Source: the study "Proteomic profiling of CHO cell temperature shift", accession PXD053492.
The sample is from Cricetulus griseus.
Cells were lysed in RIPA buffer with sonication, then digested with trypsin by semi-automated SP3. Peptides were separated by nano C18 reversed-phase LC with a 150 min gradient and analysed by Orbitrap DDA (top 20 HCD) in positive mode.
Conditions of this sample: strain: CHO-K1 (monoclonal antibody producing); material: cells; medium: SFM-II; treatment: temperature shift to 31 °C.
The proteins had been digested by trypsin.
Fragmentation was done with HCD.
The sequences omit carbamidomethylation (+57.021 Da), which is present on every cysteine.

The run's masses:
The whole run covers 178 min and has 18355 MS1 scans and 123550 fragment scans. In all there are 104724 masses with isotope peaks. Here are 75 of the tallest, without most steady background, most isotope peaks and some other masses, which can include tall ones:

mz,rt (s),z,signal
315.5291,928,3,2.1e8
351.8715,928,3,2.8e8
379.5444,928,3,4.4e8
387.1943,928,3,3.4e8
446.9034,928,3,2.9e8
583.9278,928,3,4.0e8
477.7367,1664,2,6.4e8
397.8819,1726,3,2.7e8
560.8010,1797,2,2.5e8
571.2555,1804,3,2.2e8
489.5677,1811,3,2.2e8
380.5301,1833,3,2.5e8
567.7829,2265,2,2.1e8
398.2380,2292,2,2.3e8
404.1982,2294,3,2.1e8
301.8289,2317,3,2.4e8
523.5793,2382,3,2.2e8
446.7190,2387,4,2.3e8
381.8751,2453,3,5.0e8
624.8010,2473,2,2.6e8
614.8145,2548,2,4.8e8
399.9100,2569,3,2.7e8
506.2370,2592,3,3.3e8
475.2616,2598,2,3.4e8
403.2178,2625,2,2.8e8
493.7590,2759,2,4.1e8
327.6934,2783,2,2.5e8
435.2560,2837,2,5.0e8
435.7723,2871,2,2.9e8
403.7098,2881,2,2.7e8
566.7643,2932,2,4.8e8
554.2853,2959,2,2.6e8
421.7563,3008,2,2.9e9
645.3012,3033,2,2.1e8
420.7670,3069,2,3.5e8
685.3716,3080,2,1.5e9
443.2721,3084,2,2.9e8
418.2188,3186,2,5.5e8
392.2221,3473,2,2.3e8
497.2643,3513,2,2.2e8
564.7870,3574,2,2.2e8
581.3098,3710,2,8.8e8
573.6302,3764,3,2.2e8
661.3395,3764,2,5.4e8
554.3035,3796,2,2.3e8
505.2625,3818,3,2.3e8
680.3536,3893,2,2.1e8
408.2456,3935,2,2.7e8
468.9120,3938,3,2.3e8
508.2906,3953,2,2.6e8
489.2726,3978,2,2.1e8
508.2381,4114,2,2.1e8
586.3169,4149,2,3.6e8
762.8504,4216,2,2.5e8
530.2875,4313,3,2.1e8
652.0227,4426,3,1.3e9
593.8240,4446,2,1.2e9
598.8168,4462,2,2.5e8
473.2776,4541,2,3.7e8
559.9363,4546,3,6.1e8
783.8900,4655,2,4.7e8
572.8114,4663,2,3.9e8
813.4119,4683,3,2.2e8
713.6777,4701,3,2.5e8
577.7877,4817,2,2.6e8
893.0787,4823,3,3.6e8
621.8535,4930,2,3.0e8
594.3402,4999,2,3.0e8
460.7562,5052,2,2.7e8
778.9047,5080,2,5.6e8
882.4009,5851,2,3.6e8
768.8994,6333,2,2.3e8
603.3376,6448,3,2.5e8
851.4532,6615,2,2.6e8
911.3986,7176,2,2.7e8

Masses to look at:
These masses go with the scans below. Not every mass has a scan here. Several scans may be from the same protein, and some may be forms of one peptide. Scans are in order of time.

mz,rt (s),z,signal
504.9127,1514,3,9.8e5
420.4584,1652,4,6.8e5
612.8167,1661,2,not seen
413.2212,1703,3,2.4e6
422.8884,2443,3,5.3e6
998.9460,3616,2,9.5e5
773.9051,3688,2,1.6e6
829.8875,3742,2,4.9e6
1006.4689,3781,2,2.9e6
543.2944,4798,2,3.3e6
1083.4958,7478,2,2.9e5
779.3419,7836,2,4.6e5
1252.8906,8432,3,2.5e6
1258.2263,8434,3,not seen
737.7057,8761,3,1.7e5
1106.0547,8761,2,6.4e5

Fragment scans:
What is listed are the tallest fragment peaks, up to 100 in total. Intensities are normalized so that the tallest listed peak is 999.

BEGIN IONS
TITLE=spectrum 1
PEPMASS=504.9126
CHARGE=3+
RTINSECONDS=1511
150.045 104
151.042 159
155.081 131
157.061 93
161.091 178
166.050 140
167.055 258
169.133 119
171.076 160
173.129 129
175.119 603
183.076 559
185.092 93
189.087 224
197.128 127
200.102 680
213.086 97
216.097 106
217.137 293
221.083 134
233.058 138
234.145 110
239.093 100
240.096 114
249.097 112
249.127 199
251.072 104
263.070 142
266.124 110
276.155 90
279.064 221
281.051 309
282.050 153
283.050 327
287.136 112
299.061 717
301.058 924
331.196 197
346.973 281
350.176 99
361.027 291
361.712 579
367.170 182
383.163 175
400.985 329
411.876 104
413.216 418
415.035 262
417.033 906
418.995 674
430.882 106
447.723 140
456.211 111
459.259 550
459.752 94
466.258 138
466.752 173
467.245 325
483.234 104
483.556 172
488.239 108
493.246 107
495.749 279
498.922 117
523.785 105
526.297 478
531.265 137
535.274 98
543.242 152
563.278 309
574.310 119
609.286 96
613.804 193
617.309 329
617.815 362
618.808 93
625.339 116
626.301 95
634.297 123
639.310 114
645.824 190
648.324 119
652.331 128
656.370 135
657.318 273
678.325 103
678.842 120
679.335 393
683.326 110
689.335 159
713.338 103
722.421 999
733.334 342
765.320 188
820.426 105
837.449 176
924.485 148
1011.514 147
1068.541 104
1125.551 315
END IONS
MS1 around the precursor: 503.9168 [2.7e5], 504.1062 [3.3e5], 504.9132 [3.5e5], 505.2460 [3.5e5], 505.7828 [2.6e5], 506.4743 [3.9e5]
Sequence: AQSTGGSSDPVLHEK
Confidence: 0.99
Also possible: -
From: Golgin subfamily A member 3 isoform X1 (Golga3, A0A9J7GW86)
Annotation: y2+ at 276.155, y3+ at 413.216, y4+ at 526.297, y6+ at 722.421, y6++ at 361.712, y7+ at 837.449, y8+ at 924.485, y9+ at 1011.514, y10+ at 1068.541, y11+ at 1125.551, y11++ at 563.278, y12++ at 613.804, y13++ at 657.318, b2+ at 200.102, b3+ at 287.136, y7-NH3+ at 820.426, y13-H2O++ at 648.324, b2-NH3+ at 183.076, internal-TGG at 216.097

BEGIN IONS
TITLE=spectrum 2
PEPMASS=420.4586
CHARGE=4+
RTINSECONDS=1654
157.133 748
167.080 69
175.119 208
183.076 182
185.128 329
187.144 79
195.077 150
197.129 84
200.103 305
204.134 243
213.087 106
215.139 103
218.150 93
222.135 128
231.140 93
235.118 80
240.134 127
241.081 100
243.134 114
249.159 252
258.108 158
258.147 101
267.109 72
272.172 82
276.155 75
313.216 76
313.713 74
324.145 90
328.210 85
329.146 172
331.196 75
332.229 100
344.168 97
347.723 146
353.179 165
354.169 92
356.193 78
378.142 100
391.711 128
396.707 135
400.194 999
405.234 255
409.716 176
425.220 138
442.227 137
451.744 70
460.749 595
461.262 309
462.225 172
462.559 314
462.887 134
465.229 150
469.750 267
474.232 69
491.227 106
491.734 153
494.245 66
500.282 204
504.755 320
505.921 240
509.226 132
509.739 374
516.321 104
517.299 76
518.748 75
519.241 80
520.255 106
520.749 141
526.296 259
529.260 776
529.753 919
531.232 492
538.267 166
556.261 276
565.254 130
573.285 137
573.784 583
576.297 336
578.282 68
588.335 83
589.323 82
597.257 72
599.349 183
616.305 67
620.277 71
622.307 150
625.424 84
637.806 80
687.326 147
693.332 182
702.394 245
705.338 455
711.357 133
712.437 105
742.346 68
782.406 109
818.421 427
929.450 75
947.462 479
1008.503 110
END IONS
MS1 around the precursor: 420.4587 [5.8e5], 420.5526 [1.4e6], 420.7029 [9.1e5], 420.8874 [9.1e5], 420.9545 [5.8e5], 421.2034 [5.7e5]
Sequence: YLQEHPEAHGQIEK
Confidence: 0.90
Also possible: -
From: Dedicator of cytokinesis protein 1 isoform X2 (LOC100773370, A0A9J7JM03)
Annotation: y2+ at 276.155, y4+ at 517.299, y6++ at 356.193, y7+ at 782.406, y7++ at 391.711, y9+ at 1008.503, y9++ at 504.755, y10++ at 573.285, y11++ at 637.806, y13+++ at 505.921, y2-H2O+ at 258.147, b12-H2O++ at 693.332, a2+ at 249.159
Likely co-fragmented peptide: LAQELEDEKGK, 3+, precursor 420.55. Ions: b2+ at 185.128, y2+ at 204.134, y3+ at 332.229, b4+ at 442.227, y5+ at 576.297, y6+ at 705.338, y7+ at 818.421, y8+ at 947.462

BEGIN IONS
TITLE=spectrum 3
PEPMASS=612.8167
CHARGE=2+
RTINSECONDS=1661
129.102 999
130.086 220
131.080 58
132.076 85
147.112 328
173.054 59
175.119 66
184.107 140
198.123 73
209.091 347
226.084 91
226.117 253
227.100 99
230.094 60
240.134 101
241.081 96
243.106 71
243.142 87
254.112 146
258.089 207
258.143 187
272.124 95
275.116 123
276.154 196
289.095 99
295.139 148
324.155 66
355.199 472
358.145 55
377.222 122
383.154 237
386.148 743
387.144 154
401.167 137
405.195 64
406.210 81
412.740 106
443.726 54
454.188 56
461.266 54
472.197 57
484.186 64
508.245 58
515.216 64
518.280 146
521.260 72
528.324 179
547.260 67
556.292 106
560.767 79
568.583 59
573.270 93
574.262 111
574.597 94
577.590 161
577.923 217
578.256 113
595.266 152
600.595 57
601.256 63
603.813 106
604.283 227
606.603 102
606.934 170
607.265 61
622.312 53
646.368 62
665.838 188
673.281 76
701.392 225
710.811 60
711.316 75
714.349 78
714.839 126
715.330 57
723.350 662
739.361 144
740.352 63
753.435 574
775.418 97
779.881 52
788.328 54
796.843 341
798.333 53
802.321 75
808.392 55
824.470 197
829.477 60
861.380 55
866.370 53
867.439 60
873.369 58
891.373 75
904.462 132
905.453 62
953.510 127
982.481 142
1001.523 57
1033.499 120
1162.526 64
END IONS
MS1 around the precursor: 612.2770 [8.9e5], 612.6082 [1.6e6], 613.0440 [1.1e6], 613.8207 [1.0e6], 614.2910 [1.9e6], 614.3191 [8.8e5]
Sequence: [Acetyl]-AGTEAPQPQKR
Confidence: 0.99
Also possible: -
From: tRNA (guanine-N(7)-)-methyltransferase (Mettl1, A0A9J7F300)
Annotation: y1+ at 175.119, y4+ at 528.324, y6+ at 753.435, y6++ at 377.222, y7+ at 824.470, y7++ at 412.740, y8+ at 953.510, y10++ at 556.292, b3+ at 272.124, b4+ at 401.167, b5+ at 472.197, b3-H2O+ at 254.112, b4-H2O+ at 383.154, b5-H2O+ at 454.188, b10-NH3+ at 1033.499, prec-H2O++ at 603.813
Likely co-fragmented peptide: NKGDEEEEEEKLEEK, 3+, precursor 612.28. Ions: y1+ at 147.112, y2+ at 276.154, y3+ at 405.195, y4+ at 518.280, b6+ at 673.281, y6+ at 775.418, b7+ at 802.321, y7+ at 904.462

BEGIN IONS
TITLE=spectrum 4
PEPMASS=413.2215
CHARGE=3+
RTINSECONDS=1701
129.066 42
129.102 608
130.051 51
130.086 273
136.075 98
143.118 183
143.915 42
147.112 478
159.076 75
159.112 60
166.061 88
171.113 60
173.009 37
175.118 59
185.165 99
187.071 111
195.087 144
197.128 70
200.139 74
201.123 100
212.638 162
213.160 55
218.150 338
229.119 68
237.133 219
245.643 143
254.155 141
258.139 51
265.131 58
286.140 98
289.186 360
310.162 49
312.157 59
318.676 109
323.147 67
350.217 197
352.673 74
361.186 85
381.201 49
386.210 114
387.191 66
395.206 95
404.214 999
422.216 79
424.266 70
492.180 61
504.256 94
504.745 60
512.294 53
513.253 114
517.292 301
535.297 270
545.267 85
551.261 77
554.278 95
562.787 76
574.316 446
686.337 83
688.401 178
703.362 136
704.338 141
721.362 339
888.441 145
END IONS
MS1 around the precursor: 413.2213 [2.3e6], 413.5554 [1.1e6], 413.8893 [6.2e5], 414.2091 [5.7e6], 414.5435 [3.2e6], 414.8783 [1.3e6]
Sequence: LVHGQEGLDAAK
Confidence: 0.99
Also possible: -
From: Tyrosine--tRNA ligase (Yars2, A0A8C2MSX7)
Annotation: y1+ at 147.112, y2+ at 218.150, y3+ at 289.186, y4+ at 404.214, y5+ at 517.292, y6+ at 574.316, y7+ at 703.362, y9+ at 888.441, y10++ at 513.253, y11++ at 562.787, b2+ at 213.160, b3+ at 350.217, b5+ at 535.297, b7+ at 721.362, b7++ at 361.186, y1-H2O+ at 129.102, y1-NH3+ at 130.086, y2-H2O+ at 200.139, y2-NH3+ at 201.123, y4-H2O+ at 386.210, y4-NH3+ at 387.191, y7-NH3+ at 686.337, y10-H2O++ at 504.256, y10-NH3++ at 504.745, y11-NH3++ at 554.278, b7-NH3+ at 704.338, b7-NH3++ at 352.673, a2+ at 185.165, internal-GL-CO at 143.118, internal-EG-CO at 159.076, internal-GL at 171.113, internal-EG at 187.071, internal-HG at 195.087, internal-LD at 229.119, internal-VH at 237.133, internal-GLD at 286.140, internal-HGQ at 323.147, internal-VHGQ at 422.216

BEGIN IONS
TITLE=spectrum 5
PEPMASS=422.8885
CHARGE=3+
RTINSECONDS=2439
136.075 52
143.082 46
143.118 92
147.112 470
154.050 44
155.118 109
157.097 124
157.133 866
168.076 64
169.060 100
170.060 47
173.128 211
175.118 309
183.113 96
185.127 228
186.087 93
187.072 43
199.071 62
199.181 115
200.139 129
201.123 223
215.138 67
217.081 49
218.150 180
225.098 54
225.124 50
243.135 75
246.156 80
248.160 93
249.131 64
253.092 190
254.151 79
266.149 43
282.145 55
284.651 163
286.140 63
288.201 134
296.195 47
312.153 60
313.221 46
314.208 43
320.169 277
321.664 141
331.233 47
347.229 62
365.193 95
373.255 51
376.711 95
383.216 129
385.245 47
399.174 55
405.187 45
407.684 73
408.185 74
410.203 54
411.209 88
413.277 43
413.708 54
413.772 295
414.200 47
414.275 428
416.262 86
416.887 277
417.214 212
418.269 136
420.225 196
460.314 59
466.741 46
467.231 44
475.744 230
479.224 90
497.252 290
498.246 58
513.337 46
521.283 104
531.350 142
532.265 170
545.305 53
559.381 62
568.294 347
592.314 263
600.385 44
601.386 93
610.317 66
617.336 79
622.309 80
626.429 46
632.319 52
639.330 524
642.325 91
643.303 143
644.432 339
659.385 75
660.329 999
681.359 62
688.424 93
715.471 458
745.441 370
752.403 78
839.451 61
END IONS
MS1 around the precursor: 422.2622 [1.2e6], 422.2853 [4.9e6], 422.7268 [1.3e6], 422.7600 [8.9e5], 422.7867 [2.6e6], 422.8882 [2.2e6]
Sequence: QGLESLAANHAR
Confidence: 0.99
Also possible: -
From: Tyrosine--tRNA ligase (Yars2, A0A8C2MSX7)
Annotation: y1+ at 175.118, y2+ at 246.156, y3+ at 383.216, y4+ at 497.252, y4++ at 249.131, y5+ at 568.294, y5++ at 284.651, y6+ at 639.330, y6++ at 320.169, y7++ at 376.711, y8+ at 839.451, y8++ at 420.225, b2+ at 186.087, y6-NH3+ at 622.309, y9-H2O++ at 475.744, b2-H2O+ at 168.076, b2-NH3+ at 169.060, b3-NH3+ at 282.145, b4-H2O+ at 410.203, b6-H2O+ at 610.317, b7-H2O+ at 681.359, prec-H2O+++ at 416.887, prec-NH3+++ at 417.214

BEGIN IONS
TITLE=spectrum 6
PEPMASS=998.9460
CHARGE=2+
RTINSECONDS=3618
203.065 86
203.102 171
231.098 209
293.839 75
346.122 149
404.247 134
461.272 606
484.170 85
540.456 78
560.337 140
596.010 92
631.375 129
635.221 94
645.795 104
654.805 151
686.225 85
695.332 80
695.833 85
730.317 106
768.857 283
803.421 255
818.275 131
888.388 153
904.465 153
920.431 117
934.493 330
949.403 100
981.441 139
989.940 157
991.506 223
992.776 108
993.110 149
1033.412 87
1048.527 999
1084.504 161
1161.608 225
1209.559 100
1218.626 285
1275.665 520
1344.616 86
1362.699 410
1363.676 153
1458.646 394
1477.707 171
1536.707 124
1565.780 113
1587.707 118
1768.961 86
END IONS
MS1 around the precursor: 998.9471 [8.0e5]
Sequence: TEDSSDSGGLGSTGDAVGGSLK
Confidence: 0.99
Also possible: -
From: Golgin subfamily A member 3 isoform X1 (Golga3, A0A9J7GW86)
Annotation: y4+ at 404.247, y5+ at 461.272, y6+ at 560.337, y7+ at 631.375, y9+ at 803.421, y10+ at 904.465, y11+ at 991.506, y12+ at 1048.527, y13+ at 1161.608, y14+ at 1218.626, y15+ at 1275.665, y16+ at 1362.699, y17+ at 1477.707, b2+ at 231.098, b3+ at 346.122, b6+ at 635.221, b9-H2O+ at 818.275, a2+ at 203.102, prec-H2O++ at 989.940, internal-DS at 203.065

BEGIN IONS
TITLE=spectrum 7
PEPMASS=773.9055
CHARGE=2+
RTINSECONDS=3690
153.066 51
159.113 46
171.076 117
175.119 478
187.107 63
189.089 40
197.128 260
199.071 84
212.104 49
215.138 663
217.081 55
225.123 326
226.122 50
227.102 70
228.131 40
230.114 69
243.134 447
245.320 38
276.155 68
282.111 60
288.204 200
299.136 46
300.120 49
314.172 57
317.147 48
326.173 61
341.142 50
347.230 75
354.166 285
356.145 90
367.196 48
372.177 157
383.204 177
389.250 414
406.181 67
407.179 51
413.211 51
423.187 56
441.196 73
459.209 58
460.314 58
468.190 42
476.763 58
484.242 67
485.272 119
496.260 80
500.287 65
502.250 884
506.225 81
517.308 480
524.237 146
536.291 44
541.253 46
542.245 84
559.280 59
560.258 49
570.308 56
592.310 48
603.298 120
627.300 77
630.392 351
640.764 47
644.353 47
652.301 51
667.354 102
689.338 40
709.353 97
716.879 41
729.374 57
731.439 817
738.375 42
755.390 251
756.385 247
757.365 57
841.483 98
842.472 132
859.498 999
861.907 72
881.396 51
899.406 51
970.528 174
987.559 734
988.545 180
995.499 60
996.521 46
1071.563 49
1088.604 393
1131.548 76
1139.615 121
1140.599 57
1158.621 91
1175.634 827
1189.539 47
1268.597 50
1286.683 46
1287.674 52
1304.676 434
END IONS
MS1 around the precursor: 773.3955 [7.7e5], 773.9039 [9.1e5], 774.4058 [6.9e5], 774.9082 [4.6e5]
Sequence: ELESTQQTLQTIR
Confidence: 0.99
Also possible: -
From: Golgin subfamily A member 3 isoform X1 (Golga3, A0A9J7GW86)
Annotation: y1+ at 175.119, y2+ at 288.204, y3+ at 389.250, y4+ at 517.308, y5+ at 630.392, y6+ at 731.439, y7+ at 859.498, y8+ at 987.559, y9+ at 1088.604, y10+ at 1175.634, y11+ at 1304.676, b2+ at 243.134, b3+ at 372.177, b4+ at 459.209, b5+ at 560.258, y4-NH3+ at 500.287, y7-H2O+ at 841.483, y7-NH3+ at 842.472, y8-NH3+ at 970.528, y8-H2O++ at 485.272, y9-NH3++ at 536.291, y10-NH3+ at 1158.621, b2-H2O+ at 225.123, b3-H2O+ at 354.166, b4-H2O+ at 441.196, b5-H2O+ at 542.245, b8-H2O+ at 899.406, a2+ at 215.138, internal-ST-H2O at 171.076, internal-ST at 189.089, internal-ES-H2O at 199.071, internal-TQ-H2O at 212.104, internal-ES at 217.081, internal-TQ at 230.114, internal-STQ-H2O at 299.136, internal-STQ at 317.147

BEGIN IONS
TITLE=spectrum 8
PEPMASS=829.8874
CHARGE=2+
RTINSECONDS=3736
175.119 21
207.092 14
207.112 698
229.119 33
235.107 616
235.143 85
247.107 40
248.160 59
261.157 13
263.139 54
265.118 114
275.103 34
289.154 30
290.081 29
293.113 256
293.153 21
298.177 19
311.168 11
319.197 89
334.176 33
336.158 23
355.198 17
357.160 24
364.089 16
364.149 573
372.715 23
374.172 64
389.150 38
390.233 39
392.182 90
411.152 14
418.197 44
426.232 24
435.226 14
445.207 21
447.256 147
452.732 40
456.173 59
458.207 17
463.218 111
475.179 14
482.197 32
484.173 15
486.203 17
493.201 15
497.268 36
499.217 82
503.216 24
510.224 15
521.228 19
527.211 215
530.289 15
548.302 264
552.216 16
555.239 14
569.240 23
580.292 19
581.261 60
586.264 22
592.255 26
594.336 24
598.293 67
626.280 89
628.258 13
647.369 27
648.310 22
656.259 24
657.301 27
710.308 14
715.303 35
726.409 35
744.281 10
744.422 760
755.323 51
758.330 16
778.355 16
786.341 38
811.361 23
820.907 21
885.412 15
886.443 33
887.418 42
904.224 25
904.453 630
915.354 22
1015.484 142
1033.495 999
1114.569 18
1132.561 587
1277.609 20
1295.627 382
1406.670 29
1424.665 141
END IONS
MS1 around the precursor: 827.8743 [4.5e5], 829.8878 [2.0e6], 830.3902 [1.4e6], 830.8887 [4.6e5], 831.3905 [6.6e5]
Sequence: AYEYVECPVTGAATK
Confidence: 0.99
Also possible: -
From: Holocytochrome c-type synthase (LOC100763541, G3IDF9)
Annotation: y2+ at 248.160, y3+ at 319.197, y4+ at 390.233, y5+ at 447.256, y6+ at 548.302, y7+ at 647.369, y8+ at 744.422, y8++ at 372.715, y9+ at 904.453, y9++ at 452.732, y10+ at 1033.495, y11+ at 1132.561, y12+ at 1295.627, y12++ at 648.310, y13+ at 1424.665, b2+ at 235.107, b3+ at 364.149, b4+ at 527.211, b5+ at 626.280, b6+ at 755.323, b7+ at 915.354, y6-H2O+ at 530.289, y8-H2O+ at 726.409, y9-H2O+ at 886.443, y9-NH3+ at 887.418, y10-H2O+ at 1015.484, y12-H2O+ at 1277.609, y13-H2O+ at 1406.670, a2+ at 207.112, a3+ at 336.158, a4+ at 499.217, internal-VE at 229.119, internal-YV-CO at 235.143, internal-YV at 263.139, internal-YE-CO at 265.118, internal-YE-H2O at 275.103, internal-EC at 290.081, internal-YE at 293.113, internal-PVT at 298.177, internal-PVTG at 355.198, internal-CPV at 357.160, internal-EYV-H2O at 374.172, internal-VEC at 389.150, internal-EYV at 392.182, internal-PVTGA at 426.232, internal-YEY at 456.173, internal-CPVT at 458.207, internal-VECP at 486.203, internal-PVTGAA at 497.268

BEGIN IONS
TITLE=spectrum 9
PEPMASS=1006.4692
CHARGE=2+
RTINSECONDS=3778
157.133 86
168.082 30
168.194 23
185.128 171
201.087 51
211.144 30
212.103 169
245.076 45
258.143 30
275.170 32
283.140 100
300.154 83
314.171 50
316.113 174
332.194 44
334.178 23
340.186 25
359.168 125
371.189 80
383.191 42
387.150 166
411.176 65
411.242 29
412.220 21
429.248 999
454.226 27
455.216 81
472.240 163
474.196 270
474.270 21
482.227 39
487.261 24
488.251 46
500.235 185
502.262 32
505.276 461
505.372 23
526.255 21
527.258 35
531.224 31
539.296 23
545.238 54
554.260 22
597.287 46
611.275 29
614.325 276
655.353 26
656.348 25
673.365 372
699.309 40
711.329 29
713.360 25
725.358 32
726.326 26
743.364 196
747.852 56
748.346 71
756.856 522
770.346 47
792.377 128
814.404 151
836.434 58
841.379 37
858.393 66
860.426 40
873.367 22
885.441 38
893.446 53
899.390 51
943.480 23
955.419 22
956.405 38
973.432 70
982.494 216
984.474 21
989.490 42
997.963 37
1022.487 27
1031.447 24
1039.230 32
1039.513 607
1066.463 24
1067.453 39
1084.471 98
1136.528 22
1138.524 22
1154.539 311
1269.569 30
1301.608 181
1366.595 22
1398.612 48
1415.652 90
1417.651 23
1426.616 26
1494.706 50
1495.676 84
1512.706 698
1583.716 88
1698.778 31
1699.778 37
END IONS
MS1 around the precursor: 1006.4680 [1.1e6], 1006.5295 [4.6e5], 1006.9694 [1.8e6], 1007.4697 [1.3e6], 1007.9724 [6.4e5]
Sequence: LAEDAPNFDGPAAEGQPGQK
Confidence: 0.99
Also possible: -
From: Eukaryotic translation initiation factor 4 gamma 2 (Eif4g2, A0A9J7FQD8)
Annotation: y2+ at 275.170, y3+ at 332.194, y4+ at 429.248, y6+ at 614.325, y7+ at 743.364, y8+ at 814.404, y9+ at 885.441, y10+ at 982.494, y11+ at 1039.513, y12+ at 1154.539, y13+ at 1301.608, y14+ at 1415.652, y15+ at 1512.706, y15++ at 756.856, y16++ at 792.377, y17+ at 1698.778, b2+ at 185.128, b3+ at 314.171, b5+ at 500.235, b6+ at 597.287, b7+ at 711.329, b8+ at 858.393, b9+ at 973.432, b13+ at 1269.569, b14+ at 1398.612, y2-NH3+ at 258.143, y4-NH3+ at 412.220, y7-H2O+ at 725.358, y11-NH3+ at 1022.487, y12-H2O+ at 1136.528, y15-H2O+ at 1494.706, y15-NH3+ at 1495.676, y15-H2O++ at 747.852, y15-NH3++ at 748.346, b5-H2O+ at 482.227, b8-NH3+ at 841.379, b9-H2O+ at 955.419, b9-NH3+ at 956.405, a2+ at 157.133, a5+ at 472.240, prec-NH3++ at 997.963, internal-AE at 201.087, internal-PN at 212.103, internal-ED at 245.076, internal-APN at 283.140, internal-AED at 316.113, internal-PNF at 359.168, internal-AEDA at 387.150, internal-PNFD at 474.196, internal-PAAEGQ at 554.260, y17+ M+1 at 1699.778

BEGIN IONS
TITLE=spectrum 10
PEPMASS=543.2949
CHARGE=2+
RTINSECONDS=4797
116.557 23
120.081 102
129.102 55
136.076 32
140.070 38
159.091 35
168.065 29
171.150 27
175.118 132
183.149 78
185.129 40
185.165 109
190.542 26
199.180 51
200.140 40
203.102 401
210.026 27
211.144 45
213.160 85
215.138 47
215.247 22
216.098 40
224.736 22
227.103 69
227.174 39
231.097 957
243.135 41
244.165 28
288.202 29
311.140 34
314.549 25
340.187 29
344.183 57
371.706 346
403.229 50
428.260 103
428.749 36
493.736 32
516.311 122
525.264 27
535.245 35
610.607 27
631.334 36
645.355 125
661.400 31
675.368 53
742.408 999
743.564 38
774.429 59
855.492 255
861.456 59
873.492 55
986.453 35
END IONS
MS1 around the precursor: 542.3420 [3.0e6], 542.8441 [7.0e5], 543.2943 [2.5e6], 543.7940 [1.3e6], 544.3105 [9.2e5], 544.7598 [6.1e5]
Sequence: TELPELLDR
Confidence: 0.99
Also possible: -
From: Tyrosine--tRNA ligase (Yars2, A0A8C2MSX7)
Annotation: y1+ at 175.118, y3+ at 403.229, y4+ at 516.311, y5+ at 645.355, y6+ at 742.408, y6++ at 371.706, y7+ at 855.492, b2+ at 231.097, b3+ at 344.183, a2+ at 203.102, internal-LP-CO at 183.149, internal-LL-CO at 199.180, internal-LP at 211.144, internal-EL-CO at 215.138, internal-PE at 227.103, internal-LL at 227.174, internal-EL at 243.135, internal-ELP at 340.187

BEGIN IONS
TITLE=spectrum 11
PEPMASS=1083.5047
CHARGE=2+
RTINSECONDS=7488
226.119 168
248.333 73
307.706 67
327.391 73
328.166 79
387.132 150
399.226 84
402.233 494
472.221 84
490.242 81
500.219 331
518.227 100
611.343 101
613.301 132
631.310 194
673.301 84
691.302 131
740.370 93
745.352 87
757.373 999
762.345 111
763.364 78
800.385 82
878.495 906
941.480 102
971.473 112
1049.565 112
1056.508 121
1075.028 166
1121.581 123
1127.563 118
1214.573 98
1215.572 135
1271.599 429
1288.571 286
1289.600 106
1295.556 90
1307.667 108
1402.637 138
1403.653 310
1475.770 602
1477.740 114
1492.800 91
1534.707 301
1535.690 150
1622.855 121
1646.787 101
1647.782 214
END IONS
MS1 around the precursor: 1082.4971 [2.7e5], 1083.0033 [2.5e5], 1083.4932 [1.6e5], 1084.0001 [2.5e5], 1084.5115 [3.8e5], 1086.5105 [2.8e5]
Sequence: unidentified

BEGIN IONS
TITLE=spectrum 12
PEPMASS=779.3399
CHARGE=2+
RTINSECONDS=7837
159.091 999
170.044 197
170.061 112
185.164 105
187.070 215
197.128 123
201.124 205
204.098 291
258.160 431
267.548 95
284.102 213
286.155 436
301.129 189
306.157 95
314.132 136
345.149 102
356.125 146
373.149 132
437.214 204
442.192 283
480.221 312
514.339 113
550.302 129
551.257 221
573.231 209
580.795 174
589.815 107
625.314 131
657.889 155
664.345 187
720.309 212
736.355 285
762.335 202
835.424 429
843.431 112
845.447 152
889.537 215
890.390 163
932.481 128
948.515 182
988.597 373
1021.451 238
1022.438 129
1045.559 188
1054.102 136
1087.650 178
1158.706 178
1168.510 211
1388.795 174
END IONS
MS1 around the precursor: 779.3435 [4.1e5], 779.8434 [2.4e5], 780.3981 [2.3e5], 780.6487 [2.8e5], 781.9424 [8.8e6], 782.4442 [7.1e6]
Sequence: WVYPSEQMFWNA
Confidence: 0.99
Also possible: -
From: Holocytochrome c-type synthase (LOC100763541, G3IDF9)
Annotation: y2+ at 204.098, b2+ at 286.155, b6+ at 762.335, b7+ at 890.390, b8+ at 1021.451, b9+ at 1168.510, y2-NH3+ at 187.070, y3-NH3+ at 373.149, a2+ at 258.160, internal-PSE at 314.132, internal-PSEQ at 442.192, internal-PSEQM at 573.231, imm(W) at 159.091

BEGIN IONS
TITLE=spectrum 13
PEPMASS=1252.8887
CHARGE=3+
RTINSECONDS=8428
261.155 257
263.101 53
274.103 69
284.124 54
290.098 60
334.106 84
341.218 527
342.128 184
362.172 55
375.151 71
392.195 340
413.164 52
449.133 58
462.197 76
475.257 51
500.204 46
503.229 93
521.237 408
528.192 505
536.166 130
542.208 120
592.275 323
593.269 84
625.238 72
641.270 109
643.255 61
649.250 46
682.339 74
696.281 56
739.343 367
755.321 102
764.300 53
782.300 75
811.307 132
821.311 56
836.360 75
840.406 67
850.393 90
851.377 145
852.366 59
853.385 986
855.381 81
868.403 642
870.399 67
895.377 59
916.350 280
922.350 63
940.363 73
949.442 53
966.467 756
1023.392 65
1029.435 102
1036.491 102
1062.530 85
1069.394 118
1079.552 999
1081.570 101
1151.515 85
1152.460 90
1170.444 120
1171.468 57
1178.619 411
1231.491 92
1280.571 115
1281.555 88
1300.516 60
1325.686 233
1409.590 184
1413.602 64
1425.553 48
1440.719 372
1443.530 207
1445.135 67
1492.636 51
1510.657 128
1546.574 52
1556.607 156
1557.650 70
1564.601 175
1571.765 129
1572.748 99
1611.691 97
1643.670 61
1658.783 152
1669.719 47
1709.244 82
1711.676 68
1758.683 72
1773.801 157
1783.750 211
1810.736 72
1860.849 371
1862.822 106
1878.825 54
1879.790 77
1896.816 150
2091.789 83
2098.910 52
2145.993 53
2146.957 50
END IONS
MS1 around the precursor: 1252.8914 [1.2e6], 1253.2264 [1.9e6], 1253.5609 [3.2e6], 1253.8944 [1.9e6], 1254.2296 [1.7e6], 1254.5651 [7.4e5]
Sequence: NILPDEGEPADEETTGDISDSMDFVLLNFAEMNK
Confidence: 0.99
Also possible: -
From: Vacuolar protein sorting-associated protein 35 (Vps35, A0A3L7HZ98)
Annotation: y2+ at 261.155, y3+ at 392.195, y4+ at 521.237, y5+ at 592.275, y6+ at 739.343, y7+ at 853.385, y8+ at 966.467, y9+ at 1079.552, y10+ at 1178.619, y11+ at 1325.686, y12+ at 1440.719, y13+ at 1571.765, y14+ at 1658.783, y15+ at 1773.801, y16+ at 1860.849, y19+ at 2145.993, y26++ at 1445.135, b3+ at 341.218, b6+ at 682.339, b8+ at 868.403, b10+ at 1036.491, b11+ at 1151.515, b12+ at 1280.571, b13+ at 1409.590, b14+ at 1510.657, b15+ at 1611.691, b17+ at 1783.750, b18+ at 1896.816, b20+ at 2098.910, y4-H2O+ at 503.229, y7-NH3+ at 836.360, y8-NH3+ at 949.442, y9-NH3+ at 1062.530, b8-H2O+ at 850.393, b8-NH3+ at 851.377, b14-H2O+ at 1492.636, b18-H2O+ at 1878.825, b18-NH3+ at 1879.790, a8+ at 840.406, internal-DF at 263.101, internal-TGD at 274.103, internal-GEP at 284.124, internal-SDS at 290.098, internal-DSM at 334.106, internal-PDE at 342.128, internal-DFV at 362.172, internal-TTGD at 375.151, internal-EGEP at 413.164, internal-DSMD at 449.133, internal-NFAE at 462.197, internal-DFVL at 475.257, internal-PDEGE at 528.192, internal-PADEE at 542.208, internal-PADEET at 643.255

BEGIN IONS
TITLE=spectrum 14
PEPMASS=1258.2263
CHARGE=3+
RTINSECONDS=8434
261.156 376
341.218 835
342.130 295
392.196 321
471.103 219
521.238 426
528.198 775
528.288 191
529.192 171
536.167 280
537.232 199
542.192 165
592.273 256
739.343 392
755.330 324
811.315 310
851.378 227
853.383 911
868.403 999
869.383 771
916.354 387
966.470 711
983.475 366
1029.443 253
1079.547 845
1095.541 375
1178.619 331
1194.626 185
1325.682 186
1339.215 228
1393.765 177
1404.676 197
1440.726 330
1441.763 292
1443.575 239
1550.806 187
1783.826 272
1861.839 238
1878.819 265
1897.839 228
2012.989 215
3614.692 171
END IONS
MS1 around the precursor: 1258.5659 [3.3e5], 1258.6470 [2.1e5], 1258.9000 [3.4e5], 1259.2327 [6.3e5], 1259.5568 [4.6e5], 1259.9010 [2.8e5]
Relative to scan 13, the neutral mass is about 16.01 Da heavier. Recurring here: that scan's y5+, y6+, y7+, y8+, y9+, y10+, y11+ and y12+.
Sequence: NILPDEGEPADEETTGDISDSM[Oxidation]DFVLLNFAEMNK
Confidence: 0.90
Also possible: -
From: Vacuolar protein sorting-associated protein 35 (Vps35, A0A3L7HZ98)
Annotation: y2+ at 261.156, y3+ at 392.196, y4+ at 521.238, y5+ at 592.273, y6+ at 739.343, y7+ at 853.383, y8+ at 966.470, y9+ at 1079.547, y10+ at 1178.619, y11+ at 1325.682, y12+ at 1440.726, b3+ at 341.218, b8+ at 868.403, b8-NH3+ at 851.378, b18-H2O+ at 1878.819, internal-PDE at 342.130

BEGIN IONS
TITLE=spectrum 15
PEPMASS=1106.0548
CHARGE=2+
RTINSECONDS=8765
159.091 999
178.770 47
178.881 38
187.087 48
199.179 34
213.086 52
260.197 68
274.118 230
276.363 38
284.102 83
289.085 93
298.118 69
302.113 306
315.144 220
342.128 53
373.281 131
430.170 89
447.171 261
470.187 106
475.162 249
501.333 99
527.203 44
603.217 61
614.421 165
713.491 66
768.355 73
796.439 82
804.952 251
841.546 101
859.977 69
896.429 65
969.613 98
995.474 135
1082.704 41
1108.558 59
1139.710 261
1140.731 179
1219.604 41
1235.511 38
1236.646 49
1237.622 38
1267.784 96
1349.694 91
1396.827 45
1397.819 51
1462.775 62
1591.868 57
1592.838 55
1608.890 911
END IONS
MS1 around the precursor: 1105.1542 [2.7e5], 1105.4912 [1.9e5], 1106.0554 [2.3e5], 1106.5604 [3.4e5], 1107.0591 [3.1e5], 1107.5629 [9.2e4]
Sequence: [Acetyl]-MDWQPDEQGLQQVLQLLK
Confidence: 0.99
Also possible: -
From: Transportin-2 isoform X7 (Tnpo2, A0A9J7FKS6)
Annotation: y2+ at 260.197, y3+ at 373.281, y4+ at 501.333, y5+ at 614.421, y6+ at 713.491, y7+ at 841.546, y8+ at 969.613, y9+ at 1082.704, y10+ at 1139.710, y11+ at 1267.784, y12+ at 1396.827, y14+ at 1608.890, y14++ at 804.952, b2+ at 289.085, b3+ at 475.162, b4+ at 603.217, y14-NH3+ at 1591.868, y14-NH3++ at 796.439, y15-H2O++ at 859.977, a3+ at 447.171, internal-PD at 213.086, internal-DW-CO at 274.118, internal-DW at 302.113, internal-WQ at 315.144, internal-PDE at 342.128, internal-DWQ at 430.170, internal-QPDE at 470.187, imm(W) at 159.091, y12+ M+1 at 1397.819

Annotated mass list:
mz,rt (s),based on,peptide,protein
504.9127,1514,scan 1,AQSTGGSSDPVLHEK,Golga3
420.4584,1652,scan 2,YLQEHPEAHGQIEK,Dedicator of cytokinesis protein 1 isoform X2 (A0A9J7JM03)
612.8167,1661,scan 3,[Acetyl]-AGTEAPQPQKR,Mettl1
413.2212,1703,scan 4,LVHGQEGLDAAK,Yars2
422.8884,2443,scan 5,QGLESLAANHAR,Yars2
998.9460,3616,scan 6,TEDSSDSGGLGSTGDAVGGSLK,Golga3
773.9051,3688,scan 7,ELESTQQTLQTIR,Golga3
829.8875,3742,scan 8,AYEYVECPVTGAATK,Holocytochrome c-type synthase (G3IDF9)
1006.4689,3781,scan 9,LAEDAPNFDGPAAEGQPGQK,Eif4g2
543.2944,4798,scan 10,TELPELLDR,Yars2
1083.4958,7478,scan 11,unknown,-
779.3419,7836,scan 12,WVYPSEQMFWNA,Holocytochrome c-type synthase (G3IDF9)
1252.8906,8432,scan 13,NILPDEGEPADEETTGDISDSMDFVLLNFAEMNK,Vps35
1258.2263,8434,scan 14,NILPDEGEPADEETTGDISDSM[Oxidation]DFVLLNFAEMNK,Vps35
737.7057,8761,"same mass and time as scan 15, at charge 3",[Acetyl]-MDWQPDEQGLQQVLQLLK,Tnpo2
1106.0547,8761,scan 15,[Acetyl]-MDWQPDEQGLQQVLQLLK,Tnpo2

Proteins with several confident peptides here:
- Scans 1, 6 and 7: 3 peptides of Golgin subfamily A member 3 isoform X1 (Golga3, A0A9J7GW86). These scans cover residues 265-286, 1039-1053 and 1327-1339 of its 1501 residues.
- Scans 4, 5 and 10: 3 peptides of Tyrosine--tRNA ligase (Yars2, A0A8C2MSX7). These scans cover residues 53-61, 141-152 and 351-362 of its 472 residues.
- Scans 8 and 12: 2 peptides of Holocytochrome c-type synthase (LOC100763541, G3IDF9). These scans cover residues 64-78 and 122-133 of its 272 residues.